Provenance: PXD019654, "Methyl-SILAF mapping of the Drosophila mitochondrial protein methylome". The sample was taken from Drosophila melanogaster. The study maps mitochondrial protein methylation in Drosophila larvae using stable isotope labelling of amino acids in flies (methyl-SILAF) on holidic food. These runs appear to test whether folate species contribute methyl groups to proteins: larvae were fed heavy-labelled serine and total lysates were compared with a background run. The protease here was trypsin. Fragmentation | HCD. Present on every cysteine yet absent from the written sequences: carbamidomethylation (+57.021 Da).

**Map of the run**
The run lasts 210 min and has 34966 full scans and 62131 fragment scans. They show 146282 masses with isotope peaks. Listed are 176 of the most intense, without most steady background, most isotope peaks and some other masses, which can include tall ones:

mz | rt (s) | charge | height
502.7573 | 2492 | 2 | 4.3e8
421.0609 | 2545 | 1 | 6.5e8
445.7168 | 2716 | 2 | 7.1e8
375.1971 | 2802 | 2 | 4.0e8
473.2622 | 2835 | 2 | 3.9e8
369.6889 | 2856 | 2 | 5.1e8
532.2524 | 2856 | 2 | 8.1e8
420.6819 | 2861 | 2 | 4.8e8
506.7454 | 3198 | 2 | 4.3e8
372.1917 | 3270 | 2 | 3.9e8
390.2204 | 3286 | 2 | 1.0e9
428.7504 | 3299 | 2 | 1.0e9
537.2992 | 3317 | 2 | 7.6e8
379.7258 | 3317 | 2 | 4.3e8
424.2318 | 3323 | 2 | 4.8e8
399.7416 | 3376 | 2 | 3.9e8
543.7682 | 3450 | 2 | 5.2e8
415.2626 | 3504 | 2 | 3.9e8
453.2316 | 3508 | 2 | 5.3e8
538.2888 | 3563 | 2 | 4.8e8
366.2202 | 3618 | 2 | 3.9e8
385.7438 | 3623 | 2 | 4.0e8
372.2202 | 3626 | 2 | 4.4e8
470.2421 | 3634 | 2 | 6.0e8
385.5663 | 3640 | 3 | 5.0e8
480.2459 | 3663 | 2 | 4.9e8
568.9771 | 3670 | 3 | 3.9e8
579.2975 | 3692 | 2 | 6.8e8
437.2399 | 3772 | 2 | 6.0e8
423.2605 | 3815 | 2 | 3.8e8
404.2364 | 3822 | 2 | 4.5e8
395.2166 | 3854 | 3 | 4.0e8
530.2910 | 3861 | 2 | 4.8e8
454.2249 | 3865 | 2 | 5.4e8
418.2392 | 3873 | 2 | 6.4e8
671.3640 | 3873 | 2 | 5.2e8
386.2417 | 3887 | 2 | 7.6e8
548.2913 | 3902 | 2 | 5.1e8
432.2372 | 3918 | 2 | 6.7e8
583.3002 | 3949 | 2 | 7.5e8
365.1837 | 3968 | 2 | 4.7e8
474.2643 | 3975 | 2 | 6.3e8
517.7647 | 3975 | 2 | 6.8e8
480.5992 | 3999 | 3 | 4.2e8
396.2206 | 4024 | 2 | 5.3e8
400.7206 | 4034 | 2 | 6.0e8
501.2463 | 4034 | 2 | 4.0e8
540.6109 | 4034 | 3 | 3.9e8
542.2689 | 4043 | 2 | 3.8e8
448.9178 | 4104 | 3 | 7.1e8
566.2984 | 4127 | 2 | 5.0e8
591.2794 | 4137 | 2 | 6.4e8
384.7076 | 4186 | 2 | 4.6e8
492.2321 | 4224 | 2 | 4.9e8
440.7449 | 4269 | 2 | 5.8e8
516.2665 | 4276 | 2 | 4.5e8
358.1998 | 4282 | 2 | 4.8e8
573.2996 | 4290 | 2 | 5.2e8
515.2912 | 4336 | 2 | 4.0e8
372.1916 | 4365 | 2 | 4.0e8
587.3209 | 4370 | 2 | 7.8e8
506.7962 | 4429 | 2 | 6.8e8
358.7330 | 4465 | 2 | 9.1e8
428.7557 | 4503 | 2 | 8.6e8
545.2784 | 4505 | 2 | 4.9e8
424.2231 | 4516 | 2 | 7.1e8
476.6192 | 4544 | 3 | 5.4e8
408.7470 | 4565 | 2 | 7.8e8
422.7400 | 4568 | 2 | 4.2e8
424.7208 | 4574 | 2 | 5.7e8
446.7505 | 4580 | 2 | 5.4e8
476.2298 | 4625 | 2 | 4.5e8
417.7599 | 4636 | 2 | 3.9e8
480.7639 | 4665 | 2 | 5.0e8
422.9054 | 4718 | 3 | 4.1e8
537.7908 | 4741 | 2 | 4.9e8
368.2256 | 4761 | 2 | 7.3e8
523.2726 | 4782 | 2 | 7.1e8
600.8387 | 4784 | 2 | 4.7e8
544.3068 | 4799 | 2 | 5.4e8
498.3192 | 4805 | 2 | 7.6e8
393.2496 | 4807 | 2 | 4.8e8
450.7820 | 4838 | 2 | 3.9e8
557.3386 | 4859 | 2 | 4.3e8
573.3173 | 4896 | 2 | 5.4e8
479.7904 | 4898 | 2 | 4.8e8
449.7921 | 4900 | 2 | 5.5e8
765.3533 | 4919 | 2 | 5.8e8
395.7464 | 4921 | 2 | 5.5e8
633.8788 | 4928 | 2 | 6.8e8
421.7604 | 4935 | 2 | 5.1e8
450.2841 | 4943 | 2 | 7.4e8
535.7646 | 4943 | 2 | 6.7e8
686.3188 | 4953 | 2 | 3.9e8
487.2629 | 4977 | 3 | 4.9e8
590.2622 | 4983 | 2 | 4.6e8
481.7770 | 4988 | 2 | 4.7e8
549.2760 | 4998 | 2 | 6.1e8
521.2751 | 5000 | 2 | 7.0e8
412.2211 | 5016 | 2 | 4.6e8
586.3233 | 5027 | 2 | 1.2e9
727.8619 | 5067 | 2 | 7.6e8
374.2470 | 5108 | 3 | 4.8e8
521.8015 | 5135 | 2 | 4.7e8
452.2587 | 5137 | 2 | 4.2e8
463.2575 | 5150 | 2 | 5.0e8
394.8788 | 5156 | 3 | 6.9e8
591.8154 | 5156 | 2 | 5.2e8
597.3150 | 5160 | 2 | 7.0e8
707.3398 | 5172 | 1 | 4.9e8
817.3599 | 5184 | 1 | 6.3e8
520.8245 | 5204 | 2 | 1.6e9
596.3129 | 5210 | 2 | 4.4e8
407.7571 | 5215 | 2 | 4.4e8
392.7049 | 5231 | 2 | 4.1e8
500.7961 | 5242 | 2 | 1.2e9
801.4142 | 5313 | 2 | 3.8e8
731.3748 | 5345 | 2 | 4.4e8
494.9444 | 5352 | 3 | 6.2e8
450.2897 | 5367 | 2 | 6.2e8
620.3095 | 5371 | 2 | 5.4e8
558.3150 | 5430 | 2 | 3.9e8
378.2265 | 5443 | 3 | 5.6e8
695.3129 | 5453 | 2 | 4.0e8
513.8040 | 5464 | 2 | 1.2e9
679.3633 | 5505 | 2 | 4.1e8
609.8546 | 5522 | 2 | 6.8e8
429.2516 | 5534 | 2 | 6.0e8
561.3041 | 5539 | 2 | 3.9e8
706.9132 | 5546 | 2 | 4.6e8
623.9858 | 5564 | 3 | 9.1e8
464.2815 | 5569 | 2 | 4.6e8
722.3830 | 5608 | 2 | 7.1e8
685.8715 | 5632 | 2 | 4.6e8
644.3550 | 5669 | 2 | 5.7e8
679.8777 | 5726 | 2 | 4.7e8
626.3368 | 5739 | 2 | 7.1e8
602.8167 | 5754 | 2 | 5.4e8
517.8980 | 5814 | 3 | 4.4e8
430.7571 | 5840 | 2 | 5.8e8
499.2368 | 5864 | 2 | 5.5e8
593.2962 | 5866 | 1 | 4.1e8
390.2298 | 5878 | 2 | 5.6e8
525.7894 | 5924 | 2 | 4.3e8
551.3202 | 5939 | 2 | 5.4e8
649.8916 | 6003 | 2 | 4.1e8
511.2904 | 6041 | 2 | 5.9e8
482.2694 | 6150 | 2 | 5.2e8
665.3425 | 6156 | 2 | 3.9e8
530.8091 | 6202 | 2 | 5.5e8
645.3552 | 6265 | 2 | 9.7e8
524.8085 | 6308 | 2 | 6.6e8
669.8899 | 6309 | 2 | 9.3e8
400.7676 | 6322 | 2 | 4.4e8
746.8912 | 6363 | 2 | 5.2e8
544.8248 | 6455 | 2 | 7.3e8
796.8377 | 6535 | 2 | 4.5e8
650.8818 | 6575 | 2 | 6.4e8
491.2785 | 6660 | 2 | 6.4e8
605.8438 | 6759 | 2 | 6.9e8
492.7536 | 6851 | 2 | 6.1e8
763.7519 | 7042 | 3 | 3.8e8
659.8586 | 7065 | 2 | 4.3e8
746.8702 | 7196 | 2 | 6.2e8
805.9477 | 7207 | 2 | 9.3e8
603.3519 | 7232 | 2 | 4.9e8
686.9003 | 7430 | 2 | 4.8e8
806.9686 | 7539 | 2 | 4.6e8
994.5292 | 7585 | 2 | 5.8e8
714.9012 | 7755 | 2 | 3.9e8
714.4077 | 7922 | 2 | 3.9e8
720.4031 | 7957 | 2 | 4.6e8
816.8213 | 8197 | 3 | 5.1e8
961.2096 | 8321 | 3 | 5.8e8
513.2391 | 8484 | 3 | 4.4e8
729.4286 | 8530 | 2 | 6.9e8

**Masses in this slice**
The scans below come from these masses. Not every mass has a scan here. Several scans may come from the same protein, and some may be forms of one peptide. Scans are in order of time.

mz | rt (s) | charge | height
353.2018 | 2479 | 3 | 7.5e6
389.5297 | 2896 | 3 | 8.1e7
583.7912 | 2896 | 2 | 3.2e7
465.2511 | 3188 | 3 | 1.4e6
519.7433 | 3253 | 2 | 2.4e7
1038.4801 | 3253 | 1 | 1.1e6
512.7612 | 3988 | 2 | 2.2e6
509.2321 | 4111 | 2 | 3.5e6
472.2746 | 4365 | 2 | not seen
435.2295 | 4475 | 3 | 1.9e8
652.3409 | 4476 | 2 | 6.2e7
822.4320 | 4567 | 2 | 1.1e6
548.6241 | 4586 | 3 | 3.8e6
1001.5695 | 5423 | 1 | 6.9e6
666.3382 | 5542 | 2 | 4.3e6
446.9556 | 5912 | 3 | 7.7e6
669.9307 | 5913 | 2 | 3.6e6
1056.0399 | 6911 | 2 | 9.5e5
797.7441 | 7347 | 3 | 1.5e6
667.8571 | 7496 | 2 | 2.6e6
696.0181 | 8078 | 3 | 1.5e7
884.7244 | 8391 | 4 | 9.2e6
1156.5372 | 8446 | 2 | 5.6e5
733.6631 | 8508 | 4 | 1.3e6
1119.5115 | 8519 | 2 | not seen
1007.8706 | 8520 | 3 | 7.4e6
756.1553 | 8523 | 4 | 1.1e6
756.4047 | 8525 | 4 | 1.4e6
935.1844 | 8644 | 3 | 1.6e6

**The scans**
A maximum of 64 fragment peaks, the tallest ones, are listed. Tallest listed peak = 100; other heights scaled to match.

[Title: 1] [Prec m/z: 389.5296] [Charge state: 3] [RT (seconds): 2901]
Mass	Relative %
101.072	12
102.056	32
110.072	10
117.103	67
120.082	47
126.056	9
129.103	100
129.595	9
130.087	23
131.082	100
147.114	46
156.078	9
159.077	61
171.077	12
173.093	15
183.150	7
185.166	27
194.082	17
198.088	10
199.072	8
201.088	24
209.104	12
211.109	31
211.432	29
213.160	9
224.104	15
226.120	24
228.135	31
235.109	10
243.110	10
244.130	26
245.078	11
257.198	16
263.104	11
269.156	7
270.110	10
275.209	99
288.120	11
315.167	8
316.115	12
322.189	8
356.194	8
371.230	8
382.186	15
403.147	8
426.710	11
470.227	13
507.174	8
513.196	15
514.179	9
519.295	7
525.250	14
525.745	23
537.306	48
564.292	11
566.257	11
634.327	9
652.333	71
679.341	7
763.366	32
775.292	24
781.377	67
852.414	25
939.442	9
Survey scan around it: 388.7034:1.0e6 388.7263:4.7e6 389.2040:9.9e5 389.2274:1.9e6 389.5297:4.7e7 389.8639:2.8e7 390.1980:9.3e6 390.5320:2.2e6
Marked peaks: 129.103: y1-H2O, 131.082: internal SA-CO, 275.209: y2, 652.333: y5, 781.377: y6, 159.077: internal SA, 537.306: y4, 120.082: F immonium, 147.114: y1, 102.056: E immonium, 763.366: y6-H2O, 228.135: b2, 211.109: b2-NH3, 244.130: internal DK, 852.414: y7, 201.088: internal AE, 130.087: y1-NH3, 525.745: y9-NH3++, 257.198: y2-H2O, 382.186: y6-H2O++, 173.093: internal AE-CO, 525.250: y9-H2O++, 470.227: y8++, 101.072: Q immonium, 316.115: internal AED, 426.710: y7++, 245.078: internal ED, 263.104: internal DF, 288.120: internal SAE, 270.110: internal SAE-H2O, 235.109: internal DF-CO, 129.595: y2-NH3++, 634.327: y5-H2O, 939.442: y8, 507.174: internal EDFD, 403.147: internal SAED, 315.167: b3, 269.156: y4++, 519.295: y4-H2O
Best match: VQSAEDFDKK (confident)

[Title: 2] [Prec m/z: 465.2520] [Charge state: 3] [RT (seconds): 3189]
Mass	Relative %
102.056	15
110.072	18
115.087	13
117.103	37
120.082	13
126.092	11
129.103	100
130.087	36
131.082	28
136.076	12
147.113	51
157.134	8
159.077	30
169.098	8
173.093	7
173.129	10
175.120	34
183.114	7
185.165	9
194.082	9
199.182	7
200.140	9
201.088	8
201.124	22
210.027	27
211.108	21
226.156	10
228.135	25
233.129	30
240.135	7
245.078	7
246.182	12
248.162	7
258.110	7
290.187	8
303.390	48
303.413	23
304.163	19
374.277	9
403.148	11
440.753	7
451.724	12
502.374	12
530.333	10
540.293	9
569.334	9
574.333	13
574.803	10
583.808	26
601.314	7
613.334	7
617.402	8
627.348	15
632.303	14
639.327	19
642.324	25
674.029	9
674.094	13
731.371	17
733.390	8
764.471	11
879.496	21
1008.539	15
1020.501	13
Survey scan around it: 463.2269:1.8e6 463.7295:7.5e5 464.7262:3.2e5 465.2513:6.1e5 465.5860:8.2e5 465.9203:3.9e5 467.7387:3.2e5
Relative to scan 1, the neutral mass is about 227.17 Da heavier. The peaks in common include that scan's b2 and y1. Moved by the same mass, divided by the ion's charge: that scan's y2 to 502.374 (y4 here), y4 to 764.471 (y6 here), y5 to 879.496 (y7 here), y6 to 1008.539 (y8 here), y7++ to 540.293 (y9++ here).
Marked peaks: 129.103: y1-H2O, 147.113: y1, 130.087: y1-NH3, 583.808: y10++, 228.135: b2, 211.108: b2-NH3, 879.496: y7, 639.327: y11-NH3++, 102.056: E immonium, 1008.539: y8, 120.082: F immonium, 502.374: y4, 246.182: y2, 403.148: internal SAED, 764.471: y6, 574.803: y10-H2O++, 200.140: a2, 540.293: y9++, 374.277: y3, 617.402: y5
Best match: VQSAEDFDKKVK (confident)

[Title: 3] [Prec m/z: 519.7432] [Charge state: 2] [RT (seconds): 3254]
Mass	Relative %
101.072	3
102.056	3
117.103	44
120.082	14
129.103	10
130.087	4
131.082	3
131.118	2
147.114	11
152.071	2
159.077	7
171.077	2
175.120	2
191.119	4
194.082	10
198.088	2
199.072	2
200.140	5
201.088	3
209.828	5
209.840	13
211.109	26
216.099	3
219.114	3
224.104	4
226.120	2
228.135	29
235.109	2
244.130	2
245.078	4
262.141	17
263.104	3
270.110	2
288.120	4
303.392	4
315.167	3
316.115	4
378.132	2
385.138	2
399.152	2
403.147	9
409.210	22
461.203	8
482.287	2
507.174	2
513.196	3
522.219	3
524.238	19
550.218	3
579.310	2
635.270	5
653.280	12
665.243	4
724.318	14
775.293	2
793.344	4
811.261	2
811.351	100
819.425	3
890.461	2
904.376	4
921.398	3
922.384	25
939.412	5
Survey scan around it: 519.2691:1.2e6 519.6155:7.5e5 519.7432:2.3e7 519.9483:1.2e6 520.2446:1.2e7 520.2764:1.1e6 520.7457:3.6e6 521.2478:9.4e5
Against scan 1, this peptide measures about 128.10 Da lighter. Recurring here: scan 1's b2, b3 and y1. Shifted by that mass: that scan's y4 to 409.210 (y3 here), y5 to 524.238 (y4 here), y6 to 653.280 (y5 here), y7 to 724.318 (y6 here), y8 to 811.351 (y7 here).
Marked peaks: 811.351: y7, 228.135: b2, 211.109: b2-NH3, 922.384: y8-NH3, 409.210: y3, 524.238: y4, 262.141: y2, 724.318: y6, 120.082: F immonium, 653.280: y5, 147.114: y1, 129.103: y1-H2O, 403.147: internal SAED, 461.203: y8-H2O++, 159.077: internal SA, 635.270: y5-H2O, 939.412: y8, 200.140: a2, 130.087: y1-NH3, 316.115: internal AED, 245.078: internal ED, 288.120: internal SAE, 793.344: y7-H2O, 315.167: b3, 201.088: internal AE, 131.082: internal SA-CO, 216.099: internal QS, 921.398: y8-H2O, 263.104: internal DF, 102.056: E immonium, 101.072: Q immonium, 507.174: internal EDFD, 270.110: internal SAE-H2O, 244.130: y2-H2O, 378.132: internal DFD, 198.088: internal QS-H2O, 235.109: internal DF-CO
Best match: VQSAEDFDK (confident)

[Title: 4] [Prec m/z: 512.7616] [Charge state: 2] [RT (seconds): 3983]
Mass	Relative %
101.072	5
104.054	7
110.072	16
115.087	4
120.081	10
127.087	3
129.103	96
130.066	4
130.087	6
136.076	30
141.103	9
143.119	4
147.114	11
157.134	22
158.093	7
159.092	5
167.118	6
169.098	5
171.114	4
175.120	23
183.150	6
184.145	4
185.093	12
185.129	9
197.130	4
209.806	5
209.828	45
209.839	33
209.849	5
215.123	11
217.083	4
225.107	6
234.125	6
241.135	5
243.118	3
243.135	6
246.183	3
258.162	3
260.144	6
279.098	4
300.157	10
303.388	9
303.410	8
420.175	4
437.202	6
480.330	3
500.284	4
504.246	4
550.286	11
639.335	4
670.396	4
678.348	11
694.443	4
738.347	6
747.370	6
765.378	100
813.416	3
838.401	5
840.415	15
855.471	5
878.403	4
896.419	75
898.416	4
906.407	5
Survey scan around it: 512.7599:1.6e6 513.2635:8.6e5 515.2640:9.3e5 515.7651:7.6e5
Marked peaks: 765.378: y6, 896.419: y7, 175.120: y1, 678.348: y5, 550.286: y4, 104.054: M immonium, 158.093: y1-NH3, 260.144: b2, 747.370: y6-H2O, 437.202: y3, 101.072: Q immonium, 878.403: y7-H2O, 504.246: precursor-NH3++, 420.175: y3-NH3, 243.118: b2-NH3
Best match: KMSQLMMR (confident)

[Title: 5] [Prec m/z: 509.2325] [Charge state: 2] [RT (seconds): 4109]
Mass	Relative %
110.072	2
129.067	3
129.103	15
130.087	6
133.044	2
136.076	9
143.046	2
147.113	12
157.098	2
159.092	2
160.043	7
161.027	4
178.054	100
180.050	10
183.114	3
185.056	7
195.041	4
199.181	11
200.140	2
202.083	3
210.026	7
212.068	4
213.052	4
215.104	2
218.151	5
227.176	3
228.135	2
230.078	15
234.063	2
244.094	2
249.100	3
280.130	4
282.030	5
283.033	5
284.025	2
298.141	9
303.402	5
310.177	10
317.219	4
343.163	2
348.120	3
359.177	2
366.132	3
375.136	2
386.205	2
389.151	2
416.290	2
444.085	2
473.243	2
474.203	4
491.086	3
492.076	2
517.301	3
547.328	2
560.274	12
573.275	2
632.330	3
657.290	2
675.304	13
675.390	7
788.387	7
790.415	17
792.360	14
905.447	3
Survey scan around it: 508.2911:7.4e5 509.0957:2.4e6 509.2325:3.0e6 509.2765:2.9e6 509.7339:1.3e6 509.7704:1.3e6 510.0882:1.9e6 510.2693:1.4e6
Marked peaks: 230.078: b2, 129.103: y1-H2O, 675.304: y5, 147.113: y1, 560.274: y4, 310.177: y2, 136.076: Y immonium, 788.387: y6, 130.087: y1-NH3, 213.052: b2-NH3, 212.068: b2-H2O, 202.083: a2, 348.120: internal DSY-H2O, 366.132: internal DSY, 473.243: y3, 343.163: b3, 657.290: y5-H2O
Best match: DNIDSYYK (confident)

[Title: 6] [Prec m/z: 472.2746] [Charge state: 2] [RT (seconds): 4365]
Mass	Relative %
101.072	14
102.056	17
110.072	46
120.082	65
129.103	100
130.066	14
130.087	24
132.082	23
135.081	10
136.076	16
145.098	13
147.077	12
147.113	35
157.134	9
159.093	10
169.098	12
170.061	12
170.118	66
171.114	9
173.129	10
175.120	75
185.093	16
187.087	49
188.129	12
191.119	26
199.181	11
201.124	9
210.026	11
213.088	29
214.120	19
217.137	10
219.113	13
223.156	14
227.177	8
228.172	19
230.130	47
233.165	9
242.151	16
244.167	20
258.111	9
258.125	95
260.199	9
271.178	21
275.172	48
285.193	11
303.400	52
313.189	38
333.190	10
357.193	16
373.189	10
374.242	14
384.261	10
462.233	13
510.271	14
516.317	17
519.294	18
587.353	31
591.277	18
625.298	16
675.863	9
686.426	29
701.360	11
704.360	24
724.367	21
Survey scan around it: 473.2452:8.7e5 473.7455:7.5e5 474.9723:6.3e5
Marked peaks: 258.125: b2, 275.172: y2, 230.130: a2, 313.189: internal VAAA, 587.353: y6, 686.426: y7, 214.120: internal AAA, 516.317: y5, 357.193: b3, 242.151: internal VAA, 374.242: y3, 101.072: Q immonium, 147.077: y1, 159.093: W immonium
Best match: AWVAAAVKQ (confident)

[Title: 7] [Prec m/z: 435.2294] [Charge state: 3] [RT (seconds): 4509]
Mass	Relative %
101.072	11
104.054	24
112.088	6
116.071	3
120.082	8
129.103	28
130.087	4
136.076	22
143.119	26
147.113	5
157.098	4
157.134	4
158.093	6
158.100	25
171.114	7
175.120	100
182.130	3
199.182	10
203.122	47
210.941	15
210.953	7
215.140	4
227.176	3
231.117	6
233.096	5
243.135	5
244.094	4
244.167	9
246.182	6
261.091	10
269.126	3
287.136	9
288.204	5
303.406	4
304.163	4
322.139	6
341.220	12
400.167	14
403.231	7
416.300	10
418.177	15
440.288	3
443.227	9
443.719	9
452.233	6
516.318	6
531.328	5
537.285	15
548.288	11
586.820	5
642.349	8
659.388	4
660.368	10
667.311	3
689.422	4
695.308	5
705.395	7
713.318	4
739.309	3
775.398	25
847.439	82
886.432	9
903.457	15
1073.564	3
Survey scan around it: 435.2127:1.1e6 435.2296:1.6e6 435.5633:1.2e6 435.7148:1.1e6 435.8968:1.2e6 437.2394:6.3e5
Marked peaks: 175.120: y1, 203.122: a2, 129.103: internal VG-CO, 143.119: internal GL-CO, 775.398: y6, 104.054: M immonium, 903.457: y7, 537.285: y9++, 101.072: Q immonium, 660.368: y5, 416.300: y3, 443.719: y7-NH3++, 443.227: y7-H2O++, 886.432: y7-NH3, 171.114: internal GL, 231.117: b2, 158.093: y1-NH3, 452.233: y7++, 112.088: R-NH3 immonium, 531.328: y4, 586.820: y10++, 288.204: y2, 157.098: internal VG, 244.094: internal QD, 1073.564: y9
Best match: MVGLQDEDKIR (confident)

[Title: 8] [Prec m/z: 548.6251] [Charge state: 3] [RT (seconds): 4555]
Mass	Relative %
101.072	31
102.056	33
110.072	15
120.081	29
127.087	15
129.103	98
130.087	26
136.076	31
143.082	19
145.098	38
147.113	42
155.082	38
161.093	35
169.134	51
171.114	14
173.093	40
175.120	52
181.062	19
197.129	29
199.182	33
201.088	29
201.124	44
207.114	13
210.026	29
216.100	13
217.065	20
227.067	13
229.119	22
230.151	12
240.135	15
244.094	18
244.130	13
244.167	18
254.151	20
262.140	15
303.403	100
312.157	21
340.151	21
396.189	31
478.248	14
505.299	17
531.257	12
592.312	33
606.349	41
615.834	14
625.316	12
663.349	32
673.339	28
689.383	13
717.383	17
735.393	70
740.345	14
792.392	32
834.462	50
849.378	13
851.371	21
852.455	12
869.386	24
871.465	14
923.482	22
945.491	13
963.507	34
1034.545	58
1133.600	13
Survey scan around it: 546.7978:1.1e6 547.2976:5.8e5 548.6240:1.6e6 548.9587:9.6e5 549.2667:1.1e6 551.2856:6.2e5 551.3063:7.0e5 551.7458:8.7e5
Marked peaks: 129.103: y1-H2O, 735.393: y6, 1034.545: y9, 834.462: y7, 147.113: y1, 606.349: y5, 963.507: y8, 102.056: E immonium, 592.312: b6-H2O, 792.392: b8-H2O, 663.349: b7-H2O, 101.072: a1, 396.189: b4-H2O, 130.087: y1-NH3, 340.151: b3-NH3, 254.151: internal GPV, 244.094: b2, 717.383: y6-H2O, 505.299: y4, 615.834: y11++, 227.067: b2-NH3, 216.100: a2, 945.491: y8-H2O, 1133.600: y10
Best match: QDLGPVAEVETTKEK (confident)

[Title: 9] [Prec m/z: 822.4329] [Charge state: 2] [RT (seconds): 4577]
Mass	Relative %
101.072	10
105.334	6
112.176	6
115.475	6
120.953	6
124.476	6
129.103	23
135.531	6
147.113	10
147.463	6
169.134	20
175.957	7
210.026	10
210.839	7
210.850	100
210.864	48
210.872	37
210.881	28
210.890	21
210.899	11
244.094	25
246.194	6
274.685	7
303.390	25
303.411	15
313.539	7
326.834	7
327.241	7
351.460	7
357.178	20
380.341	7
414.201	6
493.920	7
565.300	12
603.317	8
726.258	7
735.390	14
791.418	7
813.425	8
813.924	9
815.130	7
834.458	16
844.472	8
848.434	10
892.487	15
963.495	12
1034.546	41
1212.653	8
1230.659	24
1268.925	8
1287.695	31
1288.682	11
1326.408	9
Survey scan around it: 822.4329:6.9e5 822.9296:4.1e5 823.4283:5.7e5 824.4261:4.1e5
Same neutral mass as scan 8, in a different charge state and at about the same time. Recurring here: scan 8's b2, y1, y6, y7, y8 and y9.
Marked peaks: 1034.546: y9, 1287.695: y12, 244.094: b2, 1230.659: y11, 129.103: y1-H2O, 357.178: b3, 834.458: y7, 735.390: y6, 963.495: y8, 101.072: a1, 147.113: y1, 813.924: precursor-NH3++, 1212.653: y11-H2O, 813.425: precursor-H2O++, 414.201: b4
Best match: QDLGPVAEVETTKEK (confident)

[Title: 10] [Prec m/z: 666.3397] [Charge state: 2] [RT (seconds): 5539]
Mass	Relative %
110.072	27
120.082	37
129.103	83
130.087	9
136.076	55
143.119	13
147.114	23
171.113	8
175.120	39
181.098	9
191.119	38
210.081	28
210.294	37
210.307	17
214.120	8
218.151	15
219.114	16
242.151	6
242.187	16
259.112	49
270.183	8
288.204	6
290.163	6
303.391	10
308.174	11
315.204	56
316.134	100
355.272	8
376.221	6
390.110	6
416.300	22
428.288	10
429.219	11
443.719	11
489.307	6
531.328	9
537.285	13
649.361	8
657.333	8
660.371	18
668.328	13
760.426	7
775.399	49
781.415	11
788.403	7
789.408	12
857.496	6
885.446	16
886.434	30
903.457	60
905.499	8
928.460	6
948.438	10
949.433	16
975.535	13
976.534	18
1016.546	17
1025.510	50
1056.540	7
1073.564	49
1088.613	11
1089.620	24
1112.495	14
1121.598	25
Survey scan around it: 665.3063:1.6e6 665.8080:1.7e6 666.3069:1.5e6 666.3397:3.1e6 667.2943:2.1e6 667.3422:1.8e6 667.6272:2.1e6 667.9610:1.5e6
Compared with scan 7, this peptide measures about 28.00 Da heavier. Shared peaks include that scan's y2, y3, y4, y5, y6, y7, y9 and y9++. Shifted by that mass: that scan's b2 to 259.112.
Marked peaks: 316.134: b3, 903.457: y7, 259.112: b2, 1073.564: y9, 775.399: y6, 175.120: y1, 886.434: y7-NH3, 416.300: y3, 660.371: y5, 1016.546: y8, 885.446: y7-H2O, 537.285: y9++, 443.719: y7-NH3++, 429.219: b4, 531.328: y4, 270.183: internal VGL, 657.333: precursor-H2O++, 1056.540: y9-NH3, 288.204: y2
Best match: [+27.9949]-MVGLQDEDKIR (likely)

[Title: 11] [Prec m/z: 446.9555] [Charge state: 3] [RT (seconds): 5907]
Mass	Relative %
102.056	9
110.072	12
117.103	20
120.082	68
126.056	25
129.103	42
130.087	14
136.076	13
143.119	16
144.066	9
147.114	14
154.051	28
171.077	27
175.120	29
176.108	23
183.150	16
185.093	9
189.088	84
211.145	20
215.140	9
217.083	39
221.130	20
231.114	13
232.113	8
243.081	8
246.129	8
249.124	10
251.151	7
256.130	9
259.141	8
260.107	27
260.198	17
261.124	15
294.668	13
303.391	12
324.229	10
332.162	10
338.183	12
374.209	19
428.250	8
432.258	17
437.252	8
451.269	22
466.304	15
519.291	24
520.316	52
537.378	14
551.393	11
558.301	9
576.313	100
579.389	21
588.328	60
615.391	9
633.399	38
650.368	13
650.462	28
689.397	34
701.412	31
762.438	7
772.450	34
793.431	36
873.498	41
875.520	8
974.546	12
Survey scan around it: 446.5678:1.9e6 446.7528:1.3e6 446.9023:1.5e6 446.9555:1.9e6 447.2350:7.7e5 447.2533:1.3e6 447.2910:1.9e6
Marked peaks: 576.313: y6, 689.397: y7, 175.120: y1, 650.462: b6, 519.291: y5, 211.145: b2-NH3, 432.258: y4, 537.378: b5, 324.229: internal PLI, 558.301: y6-H2O, 259.141: y2-NH3
Best match: VKVPLIIGSGVTR (confident)
Probable second peptide in the scan: SEFTTAIHLYR/3 at m/z 446.57, with 217.083: b2, 338.183: y2, 451.269: y3, 588.328: y4, 701.412: y5, 772.450: y6, 873.498: y7, 974.546: y8

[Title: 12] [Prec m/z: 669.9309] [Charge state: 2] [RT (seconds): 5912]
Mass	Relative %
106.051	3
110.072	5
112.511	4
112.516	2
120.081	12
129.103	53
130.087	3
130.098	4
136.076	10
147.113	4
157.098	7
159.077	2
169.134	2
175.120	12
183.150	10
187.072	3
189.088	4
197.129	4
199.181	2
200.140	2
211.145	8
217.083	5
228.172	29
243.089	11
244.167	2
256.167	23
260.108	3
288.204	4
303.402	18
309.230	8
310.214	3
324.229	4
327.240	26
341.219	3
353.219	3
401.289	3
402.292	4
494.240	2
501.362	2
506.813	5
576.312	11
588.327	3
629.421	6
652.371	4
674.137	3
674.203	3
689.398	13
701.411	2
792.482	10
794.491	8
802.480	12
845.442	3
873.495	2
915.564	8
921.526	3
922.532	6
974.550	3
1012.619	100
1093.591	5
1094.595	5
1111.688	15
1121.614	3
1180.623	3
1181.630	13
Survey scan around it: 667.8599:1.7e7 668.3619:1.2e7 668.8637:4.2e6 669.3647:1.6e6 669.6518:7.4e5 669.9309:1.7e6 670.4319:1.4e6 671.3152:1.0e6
The same neutral mass as scan 11, at another charge and at about the same time. The peaks in common include scan 11's y1, y6 and y7.
Marked peaks: 1012.619: y10, 129.103: internal GV-CO, 228.172: b2, 327.240: b3, 1111.688: y11, 689.398: y7, 802.480: y8, 175.120: y1, 576.312: y6, 211.145: b2-NH3, 915.564: y9, 309.230: b3-H2O, 157.098: internal GV, 506.813: y10++, 324.229: internal PLI, 197.129: internal VP, 310.214: b3-NH3, 169.134: internal VP-CO
Best match: VKVPLIIGSGVTR (confident)
Probable second peptide in the scan: SEFTTAIHLYR/2 at m/z 669.35, with 217.083: b2, 588.327: y4, 701.411: y5, 873.495: y7, 974.550: y8, 1121.614: y9

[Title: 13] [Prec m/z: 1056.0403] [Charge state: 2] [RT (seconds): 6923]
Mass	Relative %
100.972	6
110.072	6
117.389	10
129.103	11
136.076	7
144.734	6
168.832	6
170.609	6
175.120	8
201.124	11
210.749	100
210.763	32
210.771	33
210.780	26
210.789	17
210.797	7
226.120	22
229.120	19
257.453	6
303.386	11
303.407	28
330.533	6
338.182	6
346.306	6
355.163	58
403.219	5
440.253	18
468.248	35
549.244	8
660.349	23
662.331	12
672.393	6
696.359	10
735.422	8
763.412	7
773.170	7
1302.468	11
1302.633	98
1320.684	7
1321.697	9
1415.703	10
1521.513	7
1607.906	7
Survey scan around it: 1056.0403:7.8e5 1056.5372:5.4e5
Marked peaks: 1302.633: y12, 355.163: internal PQE, 468.248: internal IPQE, 229.120: b2, 662.331: y6, 201.124: a2, 129.103: y1-H2O, 696.359: b6, 1415.703: y13, 549.244: y5
Best match: EVIPQEIPCGVQVLACGNK (probable)

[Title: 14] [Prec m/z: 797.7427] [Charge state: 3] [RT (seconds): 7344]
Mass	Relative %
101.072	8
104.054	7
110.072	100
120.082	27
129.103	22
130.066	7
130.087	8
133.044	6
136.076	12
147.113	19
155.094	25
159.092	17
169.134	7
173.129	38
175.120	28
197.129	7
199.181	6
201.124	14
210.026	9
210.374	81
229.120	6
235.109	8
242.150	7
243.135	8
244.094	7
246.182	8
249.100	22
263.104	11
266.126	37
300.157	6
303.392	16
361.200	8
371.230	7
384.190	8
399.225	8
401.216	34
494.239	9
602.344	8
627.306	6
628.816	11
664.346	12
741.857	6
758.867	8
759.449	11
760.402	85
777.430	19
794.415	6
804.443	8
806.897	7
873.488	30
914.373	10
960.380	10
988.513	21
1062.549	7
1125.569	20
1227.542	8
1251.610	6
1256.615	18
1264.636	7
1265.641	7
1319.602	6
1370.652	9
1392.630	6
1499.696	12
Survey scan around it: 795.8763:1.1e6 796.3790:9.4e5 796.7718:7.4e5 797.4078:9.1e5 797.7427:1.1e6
Marked peaks: 110.072: H immonium, 760.402: y6, 266.126: b2, 401.216: y3, 873.488: y7, 175.120: y1, 249.100: b2-NH3, 988.513: y8, 1125.569: y9, 777.430: b7, 1256.615: y10, 201.124: internal LD-CO, 664.346: b6, 136.076: Y immonium, 1499.696: y12, 628.816: y10++, 494.239: b4, 1370.652: y11, 384.190: y3-NH3, 243.135: internal IE, 399.225: internal LDAV, 101.072: Q immonium, 361.200: b3-H2O, 758.867: b13++, 197.129: internal VP, 244.094: internal EN, 169.134: internal VP-CO, 806.897: y13++, 1265.641: b11 M+1, 1062.549: y18++, 242.150: internal QL, 104.054: M immonium, 1264.636: b11, 300.157: internal LDA, 229.120: internal LD
Best match: HQLDAVLIENMHDIPYVPER via the M+2 peak (confident)

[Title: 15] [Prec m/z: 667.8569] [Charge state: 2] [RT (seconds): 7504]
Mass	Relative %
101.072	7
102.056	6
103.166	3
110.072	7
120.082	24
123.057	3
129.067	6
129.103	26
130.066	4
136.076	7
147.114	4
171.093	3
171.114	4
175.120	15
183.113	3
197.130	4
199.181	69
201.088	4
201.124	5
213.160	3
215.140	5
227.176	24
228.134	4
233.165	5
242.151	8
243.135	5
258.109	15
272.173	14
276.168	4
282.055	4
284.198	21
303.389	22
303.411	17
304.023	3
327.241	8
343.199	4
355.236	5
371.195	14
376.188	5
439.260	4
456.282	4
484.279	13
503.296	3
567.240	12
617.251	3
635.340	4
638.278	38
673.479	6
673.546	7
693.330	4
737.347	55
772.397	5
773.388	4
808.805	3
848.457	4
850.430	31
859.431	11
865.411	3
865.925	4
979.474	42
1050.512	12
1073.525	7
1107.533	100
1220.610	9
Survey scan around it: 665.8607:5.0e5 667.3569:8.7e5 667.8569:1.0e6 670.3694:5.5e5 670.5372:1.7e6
Marked peaks: 1107.533: y10, 199.181: a2, 737.347: y6, 979.474: y8, 638.278: y5, 850.430: y7, 227.176: b2, 284.198: b3, 175.120: y1, 258.109: internal GAE, 371.195: internal LGAE, 484.279: b5, 1050.512: y9, 567.240: y4, 1220.610: y11, 242.151: internal LGA, 327.241: a4, 101.072: internal GA-CO, 129.067: internal GA, 102.056: E immonium, 243.135: internal EI, 215.140: internal EI-CO, 355.236: b4, 201.088: internal AE, 456.282: a5, 276.168: y2, 171.114: internal LG, 213.160: internal IV
Best match: LLGAEIVACMTR via the M+1 peak (confident)

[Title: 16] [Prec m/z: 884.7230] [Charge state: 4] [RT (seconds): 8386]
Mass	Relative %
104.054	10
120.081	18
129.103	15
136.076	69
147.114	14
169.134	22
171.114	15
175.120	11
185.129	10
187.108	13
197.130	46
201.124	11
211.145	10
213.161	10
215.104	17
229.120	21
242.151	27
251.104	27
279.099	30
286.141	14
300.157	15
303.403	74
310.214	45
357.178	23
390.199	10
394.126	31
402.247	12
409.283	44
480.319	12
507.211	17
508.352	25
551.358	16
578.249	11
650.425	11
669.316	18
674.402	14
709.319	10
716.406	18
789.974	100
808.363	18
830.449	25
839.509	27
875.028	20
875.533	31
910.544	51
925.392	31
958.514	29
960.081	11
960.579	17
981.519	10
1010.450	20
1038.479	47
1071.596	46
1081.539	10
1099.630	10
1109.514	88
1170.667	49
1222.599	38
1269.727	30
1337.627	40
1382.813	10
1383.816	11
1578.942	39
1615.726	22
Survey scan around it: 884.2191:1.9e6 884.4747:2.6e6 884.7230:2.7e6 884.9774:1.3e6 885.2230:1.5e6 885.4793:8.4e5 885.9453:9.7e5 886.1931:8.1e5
Marked peaks: 789.974: y14++, 1109.514: b10, 136.076: Y immonium, 910.544: y17++, 1170.667: y10, 1038.479: b9, 1071.596: y9, 197.130: internal VP, 310.214: internal PVL, 409.283: internal VPVL, 1337.627: b12, 1578.942: y14, 1222.599: b11, 875.533: y16++ M+1, 925.392: b8, 394.126: internal DYD, 1269.727: y11, 279.099: internal DY, 958.514: y8, 839.509: y15++, 251.104: internal DY-CO, 242.151: internal LQ, 830.449: y7, 508.352: internal PVLVV, 357.178: internal EVQ, 1615.726: b14, 169.134: internal VP-CO, 229.120: internal DI, 875.028: y16++, 808.363: b14++, 716.406: y6, 669.316: b12++, 507.211: internal LDYD, 215.104: b2, 960.579: y18++ M+1, 171.114: internal VA, 300.157: internal ALD, 286.141: internal DVA, 187.108: a2, 402.247: y3, 201.124: internal DI-CO, 1383.816: y12 M+1, 175.120: y1, 960.081: y18++, 709.319: b6, 213.161: internal VL, 1382.813: y12, 185.129: internal LA
Best match: VDIDEHSELALDYDVAAVPVLVVLQNGKEVQR via the M+2 peak (confident)

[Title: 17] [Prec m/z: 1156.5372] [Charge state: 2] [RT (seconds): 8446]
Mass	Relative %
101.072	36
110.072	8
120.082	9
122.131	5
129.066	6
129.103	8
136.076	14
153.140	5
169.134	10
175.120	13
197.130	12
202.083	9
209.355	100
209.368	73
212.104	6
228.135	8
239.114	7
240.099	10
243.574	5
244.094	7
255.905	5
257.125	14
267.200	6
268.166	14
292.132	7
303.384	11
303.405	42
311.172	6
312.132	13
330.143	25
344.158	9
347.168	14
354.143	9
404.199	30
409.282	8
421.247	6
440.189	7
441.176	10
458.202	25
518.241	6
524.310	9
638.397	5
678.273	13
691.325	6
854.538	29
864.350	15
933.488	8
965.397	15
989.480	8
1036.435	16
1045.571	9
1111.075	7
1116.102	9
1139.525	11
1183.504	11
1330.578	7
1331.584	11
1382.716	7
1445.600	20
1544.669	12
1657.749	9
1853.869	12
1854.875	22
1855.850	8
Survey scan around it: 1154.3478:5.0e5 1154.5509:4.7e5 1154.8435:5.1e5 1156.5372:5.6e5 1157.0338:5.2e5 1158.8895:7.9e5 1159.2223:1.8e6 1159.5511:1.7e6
Marked peaks: 101.072: Q immonium, 404.199: y3, 330.143: b3, 458.202: b4, 1854.875: y15 M+1, 1445.600: y11, 1036.435: y8, 864.350: y6, 965.397: y7, 678.273: y5, 312.132: b3-H2O, 1853.869: y15, 1544.669: y12, 1331.584: y10 M+1, 1183.504: y9, 441.176: b4-NH3, 1657.749: y13, 120.082: F immonium, 524.310: internal PVIVD, 344.158: internal SQQ, 202.083: b2, 129.103: y1-H2O, 409.282: internal PVIV, 440.189: b4-H2O, 1330.578: y10, 518.241: y4
Best match: NSQQPVIVDFFATWCNPCK via the M+1 peak (confident)

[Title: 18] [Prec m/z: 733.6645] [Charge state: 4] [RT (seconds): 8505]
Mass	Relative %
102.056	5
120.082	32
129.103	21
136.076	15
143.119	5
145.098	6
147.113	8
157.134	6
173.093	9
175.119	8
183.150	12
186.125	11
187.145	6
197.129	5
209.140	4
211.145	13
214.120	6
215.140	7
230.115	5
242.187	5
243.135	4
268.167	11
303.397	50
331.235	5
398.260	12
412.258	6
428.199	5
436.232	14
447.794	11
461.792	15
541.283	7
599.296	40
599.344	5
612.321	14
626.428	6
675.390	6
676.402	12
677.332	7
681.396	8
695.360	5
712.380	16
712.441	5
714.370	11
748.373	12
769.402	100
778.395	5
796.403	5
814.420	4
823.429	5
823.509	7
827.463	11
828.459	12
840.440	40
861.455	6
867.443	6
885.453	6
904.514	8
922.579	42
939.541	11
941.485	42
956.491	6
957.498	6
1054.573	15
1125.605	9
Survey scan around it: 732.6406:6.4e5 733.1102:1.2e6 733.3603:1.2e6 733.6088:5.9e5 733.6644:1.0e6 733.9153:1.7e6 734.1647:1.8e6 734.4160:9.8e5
Marked peaks: 769.402: y6, 941.485: y8, 922.579: b8, 599.296: y4, 840.440: y7, 120.082: F immonium, 712.380: y5, 136.076: Y immonium, 1054.573: y9, 461.792: b8++, 436.232: y3, 612.321: internal PLGCLA, 211.145: internal PL, 183.150: internal PL-CO, 939.541: b18++, 268.167: internal PLG, 173.093: internal AT, 1125.605: y10, 175.119: y1, 541.283: internal PLGCL, 823.509: b7, 215.140: internal LT, 187.145: internal LT-CO, 145.098: internal AT-CO, 412.258: b7++, 675.390: b12++, 102.056: E immonium, 695.360: y5-NH3, 197.129: internal VP, 242.187: b2, 230.115: internal TAG, 428.199: internal PLGC
Best match: KIKENPLVPLGCLATTAALTAGLYNFR (confident)

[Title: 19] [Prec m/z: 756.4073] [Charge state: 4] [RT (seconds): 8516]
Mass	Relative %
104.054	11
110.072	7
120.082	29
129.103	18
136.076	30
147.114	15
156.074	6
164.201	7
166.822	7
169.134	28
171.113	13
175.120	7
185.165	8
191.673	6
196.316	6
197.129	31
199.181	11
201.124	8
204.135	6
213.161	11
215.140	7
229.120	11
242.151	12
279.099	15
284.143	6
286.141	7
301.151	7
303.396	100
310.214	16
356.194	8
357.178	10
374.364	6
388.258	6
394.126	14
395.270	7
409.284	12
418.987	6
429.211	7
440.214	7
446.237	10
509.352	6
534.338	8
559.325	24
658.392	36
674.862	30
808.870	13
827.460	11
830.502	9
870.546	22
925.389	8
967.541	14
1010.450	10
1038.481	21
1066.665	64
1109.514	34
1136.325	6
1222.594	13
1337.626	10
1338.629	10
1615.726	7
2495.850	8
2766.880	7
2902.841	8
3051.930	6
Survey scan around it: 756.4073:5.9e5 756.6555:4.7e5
Marked peaks: 1066.665: y10, 658.392: y6, 1109.514: b10, 136.076: Y immonium, 559.325: y5, 870.546: y8, 1038.481: b9, 129.103: y1-H2O, 310.214: internal PVL, 147.114: y1, 394.126: internal DYD, 1222.594: b11, 242.151: internal VAA, 409.284: internal VPVL, 357.178: internal DVAA, 446.237: y4, 1338.629: b12 M+1, 1337.626: b12, 925.389: b8, 356.194: internal LQN, 286.141: internal DVA, 301.151: y3-NH3, 110.072: H immonium, 429.211: y4-NH3, 1615.726: b14, 204.135: y2
Best match: VDIDEHSELALDYDVAAVPVLVVLQNGK via the M+1 peak (probable)

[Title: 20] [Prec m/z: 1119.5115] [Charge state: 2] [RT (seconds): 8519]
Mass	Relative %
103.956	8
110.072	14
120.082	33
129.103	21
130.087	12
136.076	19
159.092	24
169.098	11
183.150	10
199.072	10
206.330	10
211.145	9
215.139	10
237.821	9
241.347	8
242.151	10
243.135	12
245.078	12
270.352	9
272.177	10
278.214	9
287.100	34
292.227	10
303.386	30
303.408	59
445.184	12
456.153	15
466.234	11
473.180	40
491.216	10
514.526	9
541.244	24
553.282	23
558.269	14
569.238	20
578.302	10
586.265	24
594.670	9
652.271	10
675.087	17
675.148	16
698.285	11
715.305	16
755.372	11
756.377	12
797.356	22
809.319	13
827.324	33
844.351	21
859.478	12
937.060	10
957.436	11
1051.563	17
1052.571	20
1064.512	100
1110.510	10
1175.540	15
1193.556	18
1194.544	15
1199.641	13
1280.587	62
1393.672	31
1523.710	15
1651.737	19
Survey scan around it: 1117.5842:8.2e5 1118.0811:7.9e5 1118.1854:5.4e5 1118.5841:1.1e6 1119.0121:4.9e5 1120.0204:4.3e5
Marked peaks: 1064.512: y9, 1280.587: y11, 473.180: b4, 287.100: b3, 827.324: b7-NH3, 120.082: F immonium, 1393.672: y12, 586.265: b5, 159.092: W immonium, 553.282: y4, 797.356: y6, 129.103: y1-H2O, 844.351: b7, 569.238: b5-NH3, 1193.556: y10, 715.305: b6, 456.153: b4-NH3, 1175.540: y10-H2O, 558.269: a5, 243.135: internal LE, 445.184: a4, 245.078: internal DE, 130.087: y1-NH3, 698.285: b6-NH3, 169.098: internal PA, 957.436: b8, 215.139: internal LE-CO, 491.216: internal VDEF
Best match: N[+0.9840]GNWLEEISEPAVDEFMQK via the M+1 peak (possible); or NGN[+0.9840]WLEEISEPAVDEFMQK via the M+1 peak (unlikely)

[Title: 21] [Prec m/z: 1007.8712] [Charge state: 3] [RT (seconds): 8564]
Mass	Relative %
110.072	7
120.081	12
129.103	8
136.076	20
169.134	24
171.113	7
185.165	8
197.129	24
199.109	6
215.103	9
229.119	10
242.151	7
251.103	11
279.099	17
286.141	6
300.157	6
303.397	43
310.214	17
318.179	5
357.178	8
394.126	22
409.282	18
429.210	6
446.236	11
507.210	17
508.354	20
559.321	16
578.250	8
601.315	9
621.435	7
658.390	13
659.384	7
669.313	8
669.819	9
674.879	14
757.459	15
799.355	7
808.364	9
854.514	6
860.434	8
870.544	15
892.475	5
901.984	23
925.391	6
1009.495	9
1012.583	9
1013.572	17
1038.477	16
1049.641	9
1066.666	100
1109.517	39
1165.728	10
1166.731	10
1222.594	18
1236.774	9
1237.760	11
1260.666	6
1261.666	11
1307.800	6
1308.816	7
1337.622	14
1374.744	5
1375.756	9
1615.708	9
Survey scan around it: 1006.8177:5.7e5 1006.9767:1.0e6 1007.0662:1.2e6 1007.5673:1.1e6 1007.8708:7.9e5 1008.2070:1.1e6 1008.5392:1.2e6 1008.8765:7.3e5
Marked peaks: 1066.666: y10, 1109.517: b10, 197.129: internal VP, 169.134: internal VP-CO, 394.126: internal DYD, 136.076: Y immonium, 508.354: internal PVLVV, 409.282: internal VPVL, 1222.594: b11, 507.210: internal LDYD, 279.099: internal DY, 310.214: internal PVL, 559.321: y5, 1038.477: b9, 870.544: y8, 757.459: y7, 1337.622: b12, 658.390: y6, 251.103: internal DY-CO, 446.236: y4, 1166.731: y11 M+1, 229.119: internal DI, 1165.728: y11, 215.103: b2, 1236.774: y12, 669.819: b12++ M+1, 1615.708: b14, 808.364: b14++, 1049.641: y10-NH3, 357.178: internal DVAA, 129.103: y1-H2O, 669.313: b12++, 171.113: internal VA, 799.355: b14-H2O++, 242.151: internal LQ, 110.072: H immonium, 621.435: internal PVLVVL, 429.210: y4-NH3, 300.157: internal ALD, 286.141: internal DVA, 925.391: b8, 1307.800: y13, 318.179: y3
Best match: VDIDEHSELALDYDVAAVPVLVVLQNGK (confident)

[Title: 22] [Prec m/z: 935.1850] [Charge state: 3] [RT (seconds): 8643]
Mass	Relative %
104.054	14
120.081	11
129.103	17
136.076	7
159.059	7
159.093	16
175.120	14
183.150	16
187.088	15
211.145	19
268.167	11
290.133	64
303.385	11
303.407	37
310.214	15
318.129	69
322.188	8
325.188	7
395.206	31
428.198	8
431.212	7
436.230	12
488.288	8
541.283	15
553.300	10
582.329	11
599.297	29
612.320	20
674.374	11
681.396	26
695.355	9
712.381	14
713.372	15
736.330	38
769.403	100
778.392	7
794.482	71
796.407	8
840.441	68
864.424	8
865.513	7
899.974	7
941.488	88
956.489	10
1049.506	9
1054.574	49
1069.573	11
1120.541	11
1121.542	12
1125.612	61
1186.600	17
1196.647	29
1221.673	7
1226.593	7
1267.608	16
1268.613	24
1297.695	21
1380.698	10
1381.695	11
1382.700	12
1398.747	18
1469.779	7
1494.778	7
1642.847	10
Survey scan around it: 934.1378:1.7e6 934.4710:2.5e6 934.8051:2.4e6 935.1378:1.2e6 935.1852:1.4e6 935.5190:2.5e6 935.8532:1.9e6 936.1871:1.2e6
Relative to scan 18, this peptide measures about 128.10 Da lighter. Recurring here: that scan's y3, y4, y5, y6, y7, y8, y9 and y10. Moved by the same mass: scan 18's b8 to 794.482 (b7 here).
Marked peaks: 769.403: y6, 941.488: y8, 794.482: b7, 840.441: y7, 1125.612: y10, 1054.574: y9, 599.297: y4, 1196.647: y11, 1297.695: y12, 612.320: internal PLGCLA, 211.145: internal PL, 1398.747: y13, 183.150: internal PL-CO, 310.214: internal PLV, 541.283: internal PLGCL, 712.381: y5, 175.120: y1, 436.230: y3, 268.167: internal PLG, 582.329: b5, 120.081: F immonium, 695.355: y5-NH3, 322.188: y2, 428.198: internal PLGC, 325.188: internal NPL, 1469.779: y14, 1221.673: b11, 136.076: Y immonium
Best match: IKENPLVPLGCLATTAALTAGLYNFR (confident)
Probable second peptide in the scan: MWISNSDVAGVFLIFANAKPEDGYR/3 at m/z 934.14, with 318.129: b2, 395.206: y3, 431.212: b3, 736.330: y6, 864.424: y7, 1049.506: y9, 1120.541: y10, 1267.608: y11, 1380.698: y12

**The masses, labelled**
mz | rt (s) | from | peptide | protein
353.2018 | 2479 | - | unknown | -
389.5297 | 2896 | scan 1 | VQSAEDFDKK | GEO01508p1 (Q9W022)
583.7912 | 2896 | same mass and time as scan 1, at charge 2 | VQSAEDFDKK | GEO01508p1 (Q9W022)
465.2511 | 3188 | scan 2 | VQSAEDFDKKVK | GEO01508p1 (Q9W022)
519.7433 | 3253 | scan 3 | VQSAEDFDK | GEO01508p1 (Q9W022)
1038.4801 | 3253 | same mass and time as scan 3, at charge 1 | VQSAEDFDK | GEO01508p1 (Q9W022)
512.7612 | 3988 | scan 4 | KMSQLMMR | RE16337p (Q9VXH4)
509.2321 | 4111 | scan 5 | DNIDSYYK | RE70135p1 (G2J633)
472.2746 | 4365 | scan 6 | AWVAAAVKQ | GEO01508p1 (Q9W022)
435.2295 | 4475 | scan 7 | MVGLQDEDKIR | GEO01508p1 (Q9W022)
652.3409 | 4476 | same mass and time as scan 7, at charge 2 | MVGLQDEDKIR | GEO01508p1 (Q9W022)
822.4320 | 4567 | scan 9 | QDLGPVAEVETTKEK | RE16337p (Q9VXH4)
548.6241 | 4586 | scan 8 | QDLGPVAEVETTKEK | RE16337p (Q9VXH4)
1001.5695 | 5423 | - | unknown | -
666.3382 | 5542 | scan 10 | [+27.9949]-MVGLQDEDKIR (uncertain) | GEO01508p1 (Q9W022), if the peptide is right
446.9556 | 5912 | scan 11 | VKVPLIIGSGVTR | RE70135p1 (G2J633)
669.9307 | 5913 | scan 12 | VKVPLIIGSGVTR | RE70135p1 (G2J633)
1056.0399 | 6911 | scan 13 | EVIPQEIPCGVQVLACGNK | RE70135p1 (G2J633)
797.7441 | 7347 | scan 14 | HQLDAVLIENMHDIPYVPER via the M+2 peak | RE70135p1 (G2J633)
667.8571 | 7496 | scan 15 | LLGAEIVACMTR via the M+1 peak | RE70135p1 (G2J633)
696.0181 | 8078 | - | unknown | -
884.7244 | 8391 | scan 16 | VDIDEHSELALDYDVAAVPVLVVLQNGKEVQR via the M+2 peak | GEO01508p1 (Q9W022)
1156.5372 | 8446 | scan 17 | NSQQPVIVDFFATWCNPCK via the M+1 peak | GEO01508p1 (Q9W022)
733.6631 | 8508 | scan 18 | KIKENPLVPLGCLATTAALTAGLYNFR | RE16337p (Q9VXH4)
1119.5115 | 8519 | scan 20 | N[+0.9840]GNWLEEISEPAVDEFMQK via the M+1 peak (uncertain) | RE70135p1 (G2J633)
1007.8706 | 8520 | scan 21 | VDIDEHSELALDYDVAAVPVLVVLQNGK | GEO01508p1 (Q9W022)
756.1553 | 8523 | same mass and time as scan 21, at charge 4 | VDIDEHSELALDYDVAAVPVLVVLQNGK | GEO01508p1 (Q9W022)
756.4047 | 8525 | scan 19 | VDIDEHSELALDYDVAAVPVLVVLQNGK via the M+1 peak | GEO01508p1 (Q9W022)
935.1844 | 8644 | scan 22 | IKENPLVPLGCLATTAALTAGLYNFR | RE16337p (Q9VXH4)

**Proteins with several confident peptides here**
- Scans 1, 2, 3, 6, 7, 16, 17, 19 and 21: 8 peptides of GEO01508p1 (Dmel\CG8993, Q9W022). These scans cover residues 37-67 and 89-140 of its 142 residues. Scan 10 may belong here too.
- Scans 4, 8, 9, 18 and 22: 4 peptides of RE16337p (Dmel\CG9921, Q9VXH4). These scans cover residues 21-35, 39-65 and 70-77 of its 102 residues.
- Scans 5, 11, 12, 13, 14, 15 and 20: 6 peptides of RE70135p1 (CG8607-RA, G2J633). These scans cover residues 59-90, 97-115, 223-243 and 257-275 of its 283 residues.